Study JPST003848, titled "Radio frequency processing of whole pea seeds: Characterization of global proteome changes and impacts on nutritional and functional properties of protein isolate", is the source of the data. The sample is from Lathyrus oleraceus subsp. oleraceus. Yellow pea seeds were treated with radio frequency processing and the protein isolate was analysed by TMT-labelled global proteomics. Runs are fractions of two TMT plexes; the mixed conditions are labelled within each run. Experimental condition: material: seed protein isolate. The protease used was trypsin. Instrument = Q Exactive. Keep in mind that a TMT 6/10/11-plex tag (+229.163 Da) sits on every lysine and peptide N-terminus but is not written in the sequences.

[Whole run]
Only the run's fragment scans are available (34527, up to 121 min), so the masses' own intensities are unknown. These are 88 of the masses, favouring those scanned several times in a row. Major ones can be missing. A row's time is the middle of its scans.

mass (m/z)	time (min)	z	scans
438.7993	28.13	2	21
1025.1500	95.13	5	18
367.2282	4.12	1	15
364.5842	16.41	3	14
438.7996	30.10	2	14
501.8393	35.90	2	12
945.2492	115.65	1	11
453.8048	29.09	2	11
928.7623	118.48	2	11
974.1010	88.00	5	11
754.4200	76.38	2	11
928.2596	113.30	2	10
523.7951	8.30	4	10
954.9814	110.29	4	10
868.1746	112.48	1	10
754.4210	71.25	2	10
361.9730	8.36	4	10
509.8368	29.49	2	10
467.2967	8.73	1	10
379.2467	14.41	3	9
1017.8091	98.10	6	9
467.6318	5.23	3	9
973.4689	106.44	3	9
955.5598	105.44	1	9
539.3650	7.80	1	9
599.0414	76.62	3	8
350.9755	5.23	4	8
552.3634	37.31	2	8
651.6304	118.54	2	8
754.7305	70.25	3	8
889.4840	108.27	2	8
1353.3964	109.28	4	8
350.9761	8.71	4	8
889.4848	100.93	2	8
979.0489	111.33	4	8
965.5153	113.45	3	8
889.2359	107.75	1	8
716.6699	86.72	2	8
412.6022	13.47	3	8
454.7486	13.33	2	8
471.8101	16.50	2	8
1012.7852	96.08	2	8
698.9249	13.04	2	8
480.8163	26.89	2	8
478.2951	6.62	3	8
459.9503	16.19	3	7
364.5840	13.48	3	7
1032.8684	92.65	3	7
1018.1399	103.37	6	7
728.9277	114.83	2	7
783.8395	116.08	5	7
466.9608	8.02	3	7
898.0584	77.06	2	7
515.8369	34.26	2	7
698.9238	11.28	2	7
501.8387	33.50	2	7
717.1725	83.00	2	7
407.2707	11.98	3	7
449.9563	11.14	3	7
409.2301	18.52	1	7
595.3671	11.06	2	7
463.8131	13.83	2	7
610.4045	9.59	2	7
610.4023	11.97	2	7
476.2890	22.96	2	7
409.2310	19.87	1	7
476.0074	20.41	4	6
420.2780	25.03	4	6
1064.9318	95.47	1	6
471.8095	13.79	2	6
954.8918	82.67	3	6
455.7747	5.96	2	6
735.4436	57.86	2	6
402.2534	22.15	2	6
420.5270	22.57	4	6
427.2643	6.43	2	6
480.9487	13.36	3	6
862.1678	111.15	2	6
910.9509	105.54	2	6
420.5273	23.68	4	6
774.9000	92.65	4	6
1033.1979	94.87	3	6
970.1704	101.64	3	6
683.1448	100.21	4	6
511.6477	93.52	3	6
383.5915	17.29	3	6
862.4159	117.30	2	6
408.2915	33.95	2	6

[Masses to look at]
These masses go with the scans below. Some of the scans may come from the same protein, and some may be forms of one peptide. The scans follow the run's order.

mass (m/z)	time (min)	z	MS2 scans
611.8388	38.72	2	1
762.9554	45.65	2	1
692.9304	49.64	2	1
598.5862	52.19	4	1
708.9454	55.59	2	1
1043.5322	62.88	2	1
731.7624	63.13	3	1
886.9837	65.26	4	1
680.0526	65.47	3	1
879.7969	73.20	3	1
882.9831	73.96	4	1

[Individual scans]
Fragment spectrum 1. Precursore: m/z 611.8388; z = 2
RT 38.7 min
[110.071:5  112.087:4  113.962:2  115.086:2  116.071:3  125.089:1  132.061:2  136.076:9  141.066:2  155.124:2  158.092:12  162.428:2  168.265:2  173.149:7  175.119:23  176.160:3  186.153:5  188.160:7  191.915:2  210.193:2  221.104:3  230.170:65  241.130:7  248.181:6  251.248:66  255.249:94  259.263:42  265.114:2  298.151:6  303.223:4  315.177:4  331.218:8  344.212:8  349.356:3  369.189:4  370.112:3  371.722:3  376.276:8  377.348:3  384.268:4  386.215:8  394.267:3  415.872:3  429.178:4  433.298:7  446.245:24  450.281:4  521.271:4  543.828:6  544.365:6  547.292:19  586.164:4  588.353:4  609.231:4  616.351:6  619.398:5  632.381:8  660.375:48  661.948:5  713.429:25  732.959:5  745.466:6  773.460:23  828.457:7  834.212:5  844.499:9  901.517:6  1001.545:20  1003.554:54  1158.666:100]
Candidate peptides:
1. TDTLLAGM(+15.99)R (confidence 0.99)
Protein: Alpha-dioxygenase PIOX (alphaDOX1, Q5GQ66)
Annotated peaks: 112.087 is Imm-R-NH3, 158.092 is y1-NH3+, 175.119 is y1+, 230.170 is tag ion, 303.223 is a1+, 315.177 is y3-CH4SO+, 331.218 is b1+, 386.215 is y4-CH4SO+, 446.245 is b2+, 547.292 is b3+, 632.381 is a4+, 660.375 is b4+, 713.429 is y7-CH4SO+, 745.466 is a5+, 773.460 is b5+, 828.457 is y8-CH4SO+, 844.499 is b6+, 901.517 is b7+

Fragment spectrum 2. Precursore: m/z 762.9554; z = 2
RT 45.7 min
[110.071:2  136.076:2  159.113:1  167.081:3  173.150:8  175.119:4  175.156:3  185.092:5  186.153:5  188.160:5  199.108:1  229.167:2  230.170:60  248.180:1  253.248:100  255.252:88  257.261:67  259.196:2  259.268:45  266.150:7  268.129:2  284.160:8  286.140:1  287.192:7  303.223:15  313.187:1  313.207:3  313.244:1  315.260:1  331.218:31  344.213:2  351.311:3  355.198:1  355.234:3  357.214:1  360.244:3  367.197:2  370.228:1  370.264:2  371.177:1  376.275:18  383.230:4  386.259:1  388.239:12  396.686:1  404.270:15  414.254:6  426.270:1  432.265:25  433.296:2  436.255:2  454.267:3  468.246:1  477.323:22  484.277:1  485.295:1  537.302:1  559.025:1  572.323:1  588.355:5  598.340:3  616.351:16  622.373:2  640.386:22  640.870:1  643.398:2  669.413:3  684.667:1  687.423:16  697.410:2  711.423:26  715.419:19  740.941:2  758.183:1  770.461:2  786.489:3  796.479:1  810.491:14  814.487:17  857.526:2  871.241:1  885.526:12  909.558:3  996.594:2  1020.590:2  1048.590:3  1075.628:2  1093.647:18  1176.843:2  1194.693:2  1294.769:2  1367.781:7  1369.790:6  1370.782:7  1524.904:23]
Candidate peptides:
1. TTPSVVAYTK (confidence 0.99)
Protein: Stromal 70 kDa heat shock-related protein, chloroplastic (HSP70, Q02028)
Annotated peaks: 136.076 is Imm-Y, 230.170 is tag ion, 266.150 is int(PSV-H2O), 268.129 is int(TPS-H2O), 284.160 is int(PSV), 286.140 is int(TPS), 303.223 is a1+, 331.218 is b1+, 357.214 is int(SVVA), 376.275 is y1+, 383.230 is int(PSVV), 404.270 is a2+, 414.254 is b2-H2O+, 432.265 is b2+, 454.267 is int(PSVVA), 477.323 is y2+, 588.355 is a4+, 598.340 is b4-H2O+, 616.351 is b4+, 622.373 is y3-H2O+, 640.386 is y3+, 687.423 is a5+, 697.410 is b5-H2O+, 711.423 is y4+, 715.419 is b5+, 786.489 is a6+, 796.479 is b6-H2O+, 810.491 is y5+, 814.487 is b6+, 857.526 is a7+, 885.526 is b7+, 909.558 is y6+, 996.594 is y7+, 1020.590 is a8+, 1048.590 is b8+, 1075.628 is y8-H2O+, 1093.647 is y8+, 1194.693 is y9+, 1524.904 is p+

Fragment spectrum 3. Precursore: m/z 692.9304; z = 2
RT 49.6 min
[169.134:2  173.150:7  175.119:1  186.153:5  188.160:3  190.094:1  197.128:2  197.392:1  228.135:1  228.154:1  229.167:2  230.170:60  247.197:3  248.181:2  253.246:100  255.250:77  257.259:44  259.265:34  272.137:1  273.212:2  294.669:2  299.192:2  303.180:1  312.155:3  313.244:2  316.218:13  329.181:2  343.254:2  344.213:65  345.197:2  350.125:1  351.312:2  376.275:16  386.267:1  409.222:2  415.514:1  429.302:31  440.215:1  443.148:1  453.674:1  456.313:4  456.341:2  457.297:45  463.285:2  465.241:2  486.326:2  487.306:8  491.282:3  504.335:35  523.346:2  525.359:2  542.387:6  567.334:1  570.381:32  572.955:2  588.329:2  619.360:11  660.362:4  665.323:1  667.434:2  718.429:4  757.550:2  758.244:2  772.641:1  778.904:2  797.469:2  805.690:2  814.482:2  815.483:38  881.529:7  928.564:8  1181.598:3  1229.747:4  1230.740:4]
Candidate peptides:
1. NILPVDQK (confidence 0.99)
Protein: Alpha-dioxygenase PIOX (alphaDOX1, Q5GQ66)
Annotated peaks: 169.134 is int(PV-CO), 197.128 is int(PV), 230.170 is tag ion, 312.155 is int(PVD), 316.218 is a1+, 344.213 is b1+, 376.275 is y1+, 429.302 is a2+, 440.215 is int(PVDQ), 457.297 is b2+, 486.326 is y2-H2O+, 487.306 is y2-NH3+, 504.335 is y2+, 542.387 is a3+, 570.381 is b3+, 619.360 is y3+, 667.434 is b4+, 718.429 is y4+, 797.469 is y5-H2O+, 815.483 is y5+, 881.529 is b6+, 928.564 is y6+

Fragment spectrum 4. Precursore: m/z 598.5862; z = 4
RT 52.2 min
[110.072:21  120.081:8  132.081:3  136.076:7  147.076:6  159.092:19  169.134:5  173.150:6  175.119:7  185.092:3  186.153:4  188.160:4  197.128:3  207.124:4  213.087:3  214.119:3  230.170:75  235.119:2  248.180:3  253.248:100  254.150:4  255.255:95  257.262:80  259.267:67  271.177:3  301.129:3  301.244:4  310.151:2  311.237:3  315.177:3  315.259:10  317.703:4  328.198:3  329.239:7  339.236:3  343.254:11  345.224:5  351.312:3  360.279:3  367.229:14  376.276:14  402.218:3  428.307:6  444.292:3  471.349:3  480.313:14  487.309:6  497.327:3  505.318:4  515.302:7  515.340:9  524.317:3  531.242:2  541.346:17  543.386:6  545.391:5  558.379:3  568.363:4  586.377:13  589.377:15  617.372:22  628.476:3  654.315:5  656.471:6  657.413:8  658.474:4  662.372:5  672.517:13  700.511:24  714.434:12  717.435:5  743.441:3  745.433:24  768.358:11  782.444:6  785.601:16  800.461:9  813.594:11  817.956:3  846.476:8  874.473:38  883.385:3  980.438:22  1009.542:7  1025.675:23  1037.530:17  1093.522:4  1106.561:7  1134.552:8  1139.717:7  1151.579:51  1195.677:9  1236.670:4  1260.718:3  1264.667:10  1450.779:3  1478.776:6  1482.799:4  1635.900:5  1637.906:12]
Candidate peptides:
1. HLHQEYNLLNVGTTPVGIR isolated at M+1 (confidence 0.98)
Protein: Alpha-dioxygenase PIOX (alphaDOX1, Q5GQ66)
Annotated peaks: 110.072 is Imm-H, 136.076 is Imm-Y, 175.119 is y1+, 230.170 is tag ion, 254.150 is int(PVG), 271.177 is y5++, 328.198 is y3-NH3+, 339.236 is a1+, 345.224 is y3+, 367.229 is b1+, 444.292 is y4+, 480.313 is b2+, 524.317 is y5-NH3+, 541.346 is y5+, 589.377 is a3+, 617.372 is b3+, 717.435 is a4+, 743.441 is y7+, 745.433 is b4+, 782.444 is y8-H2O+, 800.461 is y8+, 846.476 is a5+, 874.473 is b5+, 1009.542 is a6+, 1037.530 is b6+, 1134.552 is b7-NH3+, 1151.579 is b7+, 1236.670 is a8+, 1264.667 is b8+

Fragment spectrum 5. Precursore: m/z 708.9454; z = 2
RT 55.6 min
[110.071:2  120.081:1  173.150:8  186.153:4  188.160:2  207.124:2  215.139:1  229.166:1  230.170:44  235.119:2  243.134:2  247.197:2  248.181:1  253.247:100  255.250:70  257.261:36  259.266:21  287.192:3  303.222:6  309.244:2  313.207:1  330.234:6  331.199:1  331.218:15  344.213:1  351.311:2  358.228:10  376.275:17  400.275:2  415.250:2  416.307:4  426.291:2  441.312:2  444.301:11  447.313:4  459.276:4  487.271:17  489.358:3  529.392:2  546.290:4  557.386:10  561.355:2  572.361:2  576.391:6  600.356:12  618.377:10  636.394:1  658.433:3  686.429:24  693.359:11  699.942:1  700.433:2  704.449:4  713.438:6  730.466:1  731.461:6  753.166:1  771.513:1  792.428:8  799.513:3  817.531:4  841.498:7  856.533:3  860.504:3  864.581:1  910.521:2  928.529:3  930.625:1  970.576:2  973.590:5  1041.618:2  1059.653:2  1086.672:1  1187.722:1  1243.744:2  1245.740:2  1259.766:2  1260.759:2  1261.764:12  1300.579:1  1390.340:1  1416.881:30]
Candidate peptides:
1. TLLEIGNAK (confidence 0.99)
Protein: Alpha-dioxygenase PIOX (alphaDOX1, Q5GQ66)
Annotated peaks: 230.170 is tag ion, 303.222 is a1+, 331.218 is b1+, 376.275 is y1+, 416.307 is a2+, 426.291 is b2-H2O+, 444.301 is b2+, 447.313 is y2+, 529.392 is a3+, 557.386 is b3+, 561.355 is y3+, 618.377 is y4+, 658.433 is a4+, 686.429 is b4+, 699.942 is p-H2O++, 700.433 is p-NH3++, 731.461 is y5+, 771.513 is a5+, 799.513 is b5+, 856.533 is b6+, 860.504 is y6+, 970.576 is b7+, 973.590 is y7+, 1041.618 is b8+, 1086.672 is y8+, 1416.881 is p+

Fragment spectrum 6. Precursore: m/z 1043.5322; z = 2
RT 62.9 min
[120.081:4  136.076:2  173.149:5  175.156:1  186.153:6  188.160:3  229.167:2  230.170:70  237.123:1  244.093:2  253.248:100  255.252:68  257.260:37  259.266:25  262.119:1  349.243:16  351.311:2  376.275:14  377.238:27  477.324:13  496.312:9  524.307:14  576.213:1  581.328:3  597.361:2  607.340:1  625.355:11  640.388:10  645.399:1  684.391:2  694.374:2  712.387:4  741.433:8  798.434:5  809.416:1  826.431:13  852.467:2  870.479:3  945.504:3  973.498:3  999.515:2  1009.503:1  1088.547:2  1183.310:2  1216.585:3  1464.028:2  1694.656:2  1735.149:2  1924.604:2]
Candidate peptides:
1. FFTSNFNEETYTK (confidence 0.99)
Protein: Alpha-dioxygenase PIOX (alphaDOX1, Q5GQ66)
Annotated peaks: 120.081 is Imm-F, 136.076 is Imm-Y, 230.170 is tag ion, 349.243 is a1+, 376.275 is y1+, 377.238 is b1+, 477.324 is y2+, 496.312 is a2+, 524.307 is b2+, 597.361 is a3+, 607.340 is b3-H2O+, 625.355 is b3+, 640.388 is y3+, 684.391 is a4+, 694.374 is b4-H2O+, 712.387 is b4+, 741.433 is y4+, 798.434 is a5+, 826.431 is b5+, 852.467 is y5-H2O+, 870.479 is y5+, 945.504 is a6+, 973.498 is b6+, 999.515 is y6+, 1216.585 is b8+

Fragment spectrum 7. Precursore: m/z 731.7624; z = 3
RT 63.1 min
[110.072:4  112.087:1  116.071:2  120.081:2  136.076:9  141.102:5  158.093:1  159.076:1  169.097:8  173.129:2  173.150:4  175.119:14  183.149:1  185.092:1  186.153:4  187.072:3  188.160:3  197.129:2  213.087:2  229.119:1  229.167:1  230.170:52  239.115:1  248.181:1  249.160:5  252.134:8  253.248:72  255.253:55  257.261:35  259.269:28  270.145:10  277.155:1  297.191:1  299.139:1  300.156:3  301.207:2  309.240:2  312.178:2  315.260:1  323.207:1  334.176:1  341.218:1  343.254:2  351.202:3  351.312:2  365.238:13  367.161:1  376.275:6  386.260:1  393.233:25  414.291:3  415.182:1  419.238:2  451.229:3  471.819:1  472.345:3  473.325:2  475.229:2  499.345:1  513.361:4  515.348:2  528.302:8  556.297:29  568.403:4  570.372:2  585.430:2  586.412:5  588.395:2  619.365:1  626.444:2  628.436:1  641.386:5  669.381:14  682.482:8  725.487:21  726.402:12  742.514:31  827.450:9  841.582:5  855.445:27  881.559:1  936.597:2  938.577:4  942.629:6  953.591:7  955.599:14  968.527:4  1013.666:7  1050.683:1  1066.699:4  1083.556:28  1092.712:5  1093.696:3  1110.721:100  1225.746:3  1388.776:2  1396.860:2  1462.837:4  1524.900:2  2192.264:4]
Candidate peptides:
1. YYIGEIDPATVPLKR (confidence 0.99)
Protein: Cytochrome b5 isoform E (KIW84_052304, A0A9D4WMB3)
Annotated peaks: 112.087 is Imm-R-NH3, 136.076 is Imm-Y, 141.102 is int(PA-CO), 158.093 is y1-NH3+, 159.076 is int(GE-CO), 169.097 is int(PA), 175.119 is y1+, 185.092 is int(DP-CO), 187.072 is int(GE), 197.129 is int(VP), 213.087 is int(DP), 229.119 is int(ID), 230.170 is tag ion, 249.160 is int(YI-CO), 252.134 is int(PAT-H2O), 270.145 is int(PAT), 277.155 is int(YI), 300.156 is int(IGE), 334.176 is int(YIG), 365.238 is a1+, 393.233 is b1+, 415.182 is int(GEID), 471.819 is y6++, 515.348 is y2-NH3+, 528.302 is a2+, 556.297 is b2+, 568.403 is int(PLK), 628.436 is y3-NH3+, 641.386 is a3+, 669.381 is b3+, 725.487 is y4-NH3+, 726.402 is b4+, 742.514 is y4+, 827.450 is a5+, 841.582 is y5+, 855.445 is b5+, 942.629 is y6+, 968.527 is b6+, 1013.666 is y7+, 1083.556 is b7+, 1092.712 is y8-H2O+, 1093.696 is y8-NH3+, 1110.721 is y8+, 1225.746 is y9+, 1524.900 is y12+

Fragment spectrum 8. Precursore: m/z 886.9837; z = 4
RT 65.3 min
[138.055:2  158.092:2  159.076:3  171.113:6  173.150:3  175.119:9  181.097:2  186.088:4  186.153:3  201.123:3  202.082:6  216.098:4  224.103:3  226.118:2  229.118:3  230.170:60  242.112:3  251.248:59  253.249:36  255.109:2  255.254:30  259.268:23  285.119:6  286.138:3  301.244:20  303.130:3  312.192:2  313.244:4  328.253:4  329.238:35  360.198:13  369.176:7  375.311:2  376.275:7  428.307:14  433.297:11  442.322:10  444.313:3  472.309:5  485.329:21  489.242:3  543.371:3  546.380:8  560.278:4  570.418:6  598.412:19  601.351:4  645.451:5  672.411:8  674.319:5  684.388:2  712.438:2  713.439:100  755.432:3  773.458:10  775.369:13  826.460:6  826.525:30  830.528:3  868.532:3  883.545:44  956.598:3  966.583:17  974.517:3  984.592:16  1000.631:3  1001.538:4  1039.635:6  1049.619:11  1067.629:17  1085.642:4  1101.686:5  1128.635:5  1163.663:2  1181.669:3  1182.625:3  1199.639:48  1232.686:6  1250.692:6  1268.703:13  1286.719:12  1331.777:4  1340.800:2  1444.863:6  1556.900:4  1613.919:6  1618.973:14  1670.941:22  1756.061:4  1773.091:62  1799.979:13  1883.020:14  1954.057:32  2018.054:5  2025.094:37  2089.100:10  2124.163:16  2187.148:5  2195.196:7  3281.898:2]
Candidate peptides:
1. VVGIDLGTTNSAVAAM(+15.99)EGGKPTIITNAEGQR (confidence 0.99)
Protein: Stromal 70 kDa heat shock-related protein, chloroplastic (HSP70, Q02028)
Annotated peaks: 158.092 is y1-NH3+, 159.076 is int(GT), 171.113 is int(GI), 175.119 is y1+, 186.088 is int(NA), 201.123 is int(ID-CO), 202.082 is int(NS), 216.098 is int(TN), 229.118 is int(ID), 230.170 is tag ion, 285.119 is int(TNS-H2O), 286.138 is int(GID), 301.244 is a1+, 303.130 is int(TNS), 312.192 is int(PTI), 329.238 is b1+, 360.198 is y3+, 428.307 is b2+, 472.309 is int(GGK), 485.329 is b3+, 489.242 is y4+, 560.278 is y5+, 570.418 is a4+, 598.412 is b4+, 601.351 is int(EGGK), 674.319 is y6+, 713.439 is b5+, 775.369 is y7+, 826.525 is b6+, 883.545 is b7+, 956.598 is a8+, 966.583 is b8-H2O+, 984.592 is b8+, 1001.538 is y9+, 1067.629 is b9-H2O+, 1085.642 is b9+, 1181.669 is b10-H2O+, 1199.639 is y11+, 1268.703 is b11-H2O+, 1286.719 is b11+, 1556.900 is y12+, 1613.919 is y13+, 1670.941 is y14+, 1799.979 is y15+, 1883.020 is y16-CH4SO+, 1954.057 is y17-CH4SO+, 2018.054 is y17+, 2025.094 is y18-CH4SO+, 2089.100 is y18+, 2124.163 is y19-CH4SO+, 2195.196 is y20-CH4SO+
Further peaks fit a co-eluting peptide: VITETLGGQVLGK/2 at m/z 887.05, with 376.275 is y1+, 433.297 is y2+, 442.322 is b2+, 543.371 is b3+, 546.380 is y3+, 645.451 is y4+, 672.411 is b4+, 773.458 is b5+, 830.528 is y6+, 1000.631 is y8+, 1101.686 is y9+, 1331.777 is y11+, 1340.800 is b11+, 1444.863 is y12+

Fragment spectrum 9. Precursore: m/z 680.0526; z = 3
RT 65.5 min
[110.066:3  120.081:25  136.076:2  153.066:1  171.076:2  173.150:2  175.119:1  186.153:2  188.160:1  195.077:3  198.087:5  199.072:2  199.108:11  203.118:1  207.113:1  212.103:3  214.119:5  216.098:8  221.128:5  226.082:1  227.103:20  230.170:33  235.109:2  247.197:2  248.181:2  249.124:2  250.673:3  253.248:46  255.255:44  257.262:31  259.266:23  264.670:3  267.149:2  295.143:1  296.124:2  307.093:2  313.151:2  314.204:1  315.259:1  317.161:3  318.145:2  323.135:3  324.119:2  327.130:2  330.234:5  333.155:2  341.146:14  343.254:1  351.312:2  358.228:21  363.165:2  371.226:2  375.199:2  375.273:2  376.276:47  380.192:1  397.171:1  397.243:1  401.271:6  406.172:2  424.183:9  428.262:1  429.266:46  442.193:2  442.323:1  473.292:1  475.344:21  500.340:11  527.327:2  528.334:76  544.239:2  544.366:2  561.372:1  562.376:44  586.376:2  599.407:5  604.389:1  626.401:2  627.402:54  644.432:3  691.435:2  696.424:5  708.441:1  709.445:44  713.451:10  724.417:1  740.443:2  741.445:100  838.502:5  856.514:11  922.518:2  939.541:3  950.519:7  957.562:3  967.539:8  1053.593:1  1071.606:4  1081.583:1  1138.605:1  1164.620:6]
Candidate peptides:
1. QAVVNPENTFFSVK (confidence 0.99)
Protein: Stromal 70 kDa heat shock-related protein, chloroplastic (HSP70, Q02028)
Annotated peaks: 120.081 is Imm-F, 198.087 is int(NT-H2O), 199.108 is int(PE-CO), 207.113 is int(FS-CO), 212.103 is int(NP), 214.119 is int(VN), 216.098 is int(NT), 221.128 is int(TF-CO), 227.103 is int(PE), 230.170 is tag ion, 235.109 is int(FS), 249.124 is int(TF), 267.149 is int(FF-CO), 295.143 is int(FF), 323.135 is int(NPE-H2O), 330.234 is a1+, 341.146 is int(NPE), 358.228 is b1+, 363.165 is int(NTF), 376.276 is y1+, 401.271 is a2+, 429.266 is b2+, 442.193 is int(PENT), 475.344 is y2+, 500.340 is a3+, 528.334 is b3+, 544.366 is y3-H2O+, 562.376 is y3+, 599.407 is a4+, 627.402 is b4+, 691.435 is y4-H2O+, 709.445 is y4+, 713.451 is a5+, 724.417 is b5-NH3+, 741.445 is b5+, 838.502 is b6+, 856.514 is y5+, 939.541 is y6-H2O+, 950.519 is b7-NH3+, 957.562 is y6+, 967.539 is b7+, 1053.593 is y7-H2O+, 1071.606 is y7+, 1081.583 is b8+, 1164.620 is b9-H2O+

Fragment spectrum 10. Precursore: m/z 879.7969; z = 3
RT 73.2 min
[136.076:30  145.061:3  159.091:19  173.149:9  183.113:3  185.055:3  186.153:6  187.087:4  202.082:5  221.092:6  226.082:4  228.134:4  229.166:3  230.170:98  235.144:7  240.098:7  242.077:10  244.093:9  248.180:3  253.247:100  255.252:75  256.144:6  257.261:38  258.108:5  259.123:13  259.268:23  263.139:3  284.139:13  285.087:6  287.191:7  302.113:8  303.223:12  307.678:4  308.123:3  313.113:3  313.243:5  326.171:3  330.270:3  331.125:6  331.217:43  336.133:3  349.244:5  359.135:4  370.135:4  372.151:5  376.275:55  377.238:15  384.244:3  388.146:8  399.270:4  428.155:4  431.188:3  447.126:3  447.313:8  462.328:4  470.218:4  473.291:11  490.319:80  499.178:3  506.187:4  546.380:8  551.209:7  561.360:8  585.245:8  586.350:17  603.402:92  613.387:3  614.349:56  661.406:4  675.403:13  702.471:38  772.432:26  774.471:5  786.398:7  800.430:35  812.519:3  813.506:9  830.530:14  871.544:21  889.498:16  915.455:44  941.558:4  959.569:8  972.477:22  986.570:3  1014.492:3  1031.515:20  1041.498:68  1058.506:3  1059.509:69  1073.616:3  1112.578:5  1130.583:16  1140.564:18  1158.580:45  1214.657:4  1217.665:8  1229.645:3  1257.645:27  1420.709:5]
Candidate peptides:
1. TPWWDGSVVYGSNEQVLNK (confidence 0.99)
Protein: Alpha-dioxygenase PIOX (alphaDOX1, Q5GQ66)
Annotated peaks: 136.076 is Imm-Y, 145.061 is int(GS), 159.091 is Imm-W, 202.082 is int(SN), 221.092 is int(YG), 226.082 is int(NE-H2O), 228.134 is int(QV), 230.170 is tag ion, 235.144 is int(VY-CO), 240.098 is int(EQ-H2O), 244.093 is int(NE), 256.144 is int(PW-CO), 258.108 is int(EQ), 263.139 is int(VY), 284.139 is int(PW), 302.113 is int(WD), 303.223 is a1+, 308.123 is int(YGS), 313.113 is int(SNE-H2O), 331.125 is int(SNE), 331.217 is b1+, 359.135 is int(WDG), 372.151 is int(NEQ), 376.275 is y1+, 388.146 is int(GSNE), 470.218 is int(PWW), 473.291 is y2-NH3+, 490.319 is y2+, 585.245 is int(PWWD), 586.350 is a3+, 603.402 is y3+, 614.349 is b3+, 702.471 is y4+, 772.432 is a4+, 800.430 is b4+, 813.506 is y5-NH3+, 830.530 is y5+, 915.455 is b5+, 941.558 is y6-H2O+, 959.569 is y6+, 972.477 is b6+, 1031.515 is a7+, 1041.498 is b7-H2O+, 1059.509 is b7+, 1073.616 is y7+, 1130.583 is a8+, 1140.564 is b8-H2O+, 1158.580 is b8+, 1217.665 is y9+, 1229.645 is a9+, 1257.645 is b9+, 1420.709 is b10+
Further peaks fit a co-eluting peptide: FLANVDPIDVAK/2 at m/z 880.52, with 447.313 is y2+, 546.380 is y3+, 561.360 is b3+, 661.406 is y4+, 675.403 is b4+, 774.471 is b5+, 871.544 is y6+, 889.498 is b6+, 986.570 is y7+, 1214.657 is b9+

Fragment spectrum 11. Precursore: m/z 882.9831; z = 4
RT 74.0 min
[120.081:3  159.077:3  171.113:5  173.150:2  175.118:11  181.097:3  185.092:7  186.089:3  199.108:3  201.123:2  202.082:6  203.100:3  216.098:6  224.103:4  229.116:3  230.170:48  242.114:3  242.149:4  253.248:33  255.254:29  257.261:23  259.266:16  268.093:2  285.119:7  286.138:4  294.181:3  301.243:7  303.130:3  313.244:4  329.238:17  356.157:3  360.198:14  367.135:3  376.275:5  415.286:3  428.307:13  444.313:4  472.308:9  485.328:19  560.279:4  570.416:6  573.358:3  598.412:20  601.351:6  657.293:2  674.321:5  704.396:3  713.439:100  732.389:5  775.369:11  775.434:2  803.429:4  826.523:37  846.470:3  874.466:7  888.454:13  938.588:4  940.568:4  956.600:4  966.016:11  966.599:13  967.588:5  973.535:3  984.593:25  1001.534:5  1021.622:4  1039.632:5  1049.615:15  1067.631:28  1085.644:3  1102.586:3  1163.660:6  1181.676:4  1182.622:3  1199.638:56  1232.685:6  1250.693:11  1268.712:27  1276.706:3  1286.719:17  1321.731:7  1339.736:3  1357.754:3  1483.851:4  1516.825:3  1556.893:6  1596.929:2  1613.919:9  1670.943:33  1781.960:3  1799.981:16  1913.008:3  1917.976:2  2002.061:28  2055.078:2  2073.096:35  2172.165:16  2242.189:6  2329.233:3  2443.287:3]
Compared with scan 8, this peptide measures about 16.00 Da lighter. The peaks in common include that scan's y6+, y7+, y9+, y11+, y12+, y13+, y14+ and y15+. Moved by the same mass: scan 8's y17+ to 2002.061, y18+ to 2073.096.
Candidate peptides:
1. VVGIDLGTTNSAVAAMEGGKPTIITNAEGQR (confidence 0.99)
Protein: Stromal 70 kDa heat shock-related protein, chloroplastic (HSP70, Q02028)
Annotated peaks: 159.077 is int(GT), 171.113 is int(GI), 175.118 is y1+, 181.097 is int(PT-H2O), 186.089 is int(NA), 199.108 is int(PT), 201.123 is int(ID-CO), 202.082 is int(NS), 216.098 is int(TN), 229.116 is int(ID), 230.170 is tag ion, 242.149 is int(AVA), 285.119 is int(TNS-H2O), 286.138 is int(GID), 301.243 is a1+, 303.130 is int(TNS), 329.238 is b1+, 360.198 is y3+, 415.286 is int(GK), 428.307 is b2+, 472.308 is int(GGK), 485.328 is b3+, 560.279 is y5+, 570.416 is a4+, 598.412 is b4+, 601.351 is int(EGGK), 657.293 is y6-NH3+, 674.321 is y6+, 713.439 is b5+, 775.369 is y7+, 826.523 is b6+, 888.454 is y8+, 956.600 is a8+, 966.016 is y16++, 984.593 is b8+, 1001.534 is y9+, 1067.631 is b9-H2O+, 1085.644 is b9+, 1102.586 is y10+, 1181.676 is b10-H2O+, 1182.622 is y11-NH3+, 1199.638 is y11+, 1268.712 is b11-H2O+, 1286.719 is b11+, 1339.736 is b12-H2O+, 1357.754 is b12+, 1556.893 is y12+, 1613.919 is y13+, 1670.943 is y14+, 1781.960 is y15-H2O+, 1799.981 is y15+, 1913.008 is y16-H2O+, 2002.061 is y17+, 2055.078 is y18-H2O+, 2073.096 is y18+, 2172.165 is y19+

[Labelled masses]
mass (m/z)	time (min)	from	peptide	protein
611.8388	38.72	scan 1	TDTLLAGM(+15.99)R	alphaDOX1
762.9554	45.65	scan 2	TTPSVVAYTK	HSP70
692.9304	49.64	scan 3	NILPVDQK	alphaDOX1
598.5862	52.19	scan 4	HLHQEYNLLNVGTTPVGIR isolated at M+1	alphaDOX1
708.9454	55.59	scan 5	TLLEIGNAK	alphaDOX1
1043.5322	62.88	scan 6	FFTSNFNEETYTK	alphaDOX1
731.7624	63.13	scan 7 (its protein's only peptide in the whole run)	YYIGEIDPATVPLKR	Cytochrome b5 isoform E (A0A9D4WMB3) (rests on one peptide)
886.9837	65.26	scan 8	VVGIDLGTTNSAVAAM(+15.99)EGGKPTIITNAEGQR	HSP70
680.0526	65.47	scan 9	QAVVNPENTFFSVK	HSP70
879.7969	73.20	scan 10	TPWWDGSVVYGSNEQVLNK	alphaDOX1
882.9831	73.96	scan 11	VVGIDLGTTNSAVAAMEGGKPTIITNAEGQR	HSP70

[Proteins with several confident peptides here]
- Scans 1, 3, 4, 5, 6 and 10: 6 peptides of Alpha-dioxygenase PIOX (alphaDOX1, Q5GQ66). These scans cover residues 69-87, 120-127, 221-239, 333-341, 434-442 and 576-588 of its 643 residues.
- Scans 2, 8, 9 and 11: 3 peptides of Stromal 70 kDa heat shock-related protein, chloroplastic (HSP70, Q02028). These scans cover residues 70-110 and 123-136 of its 706 residues.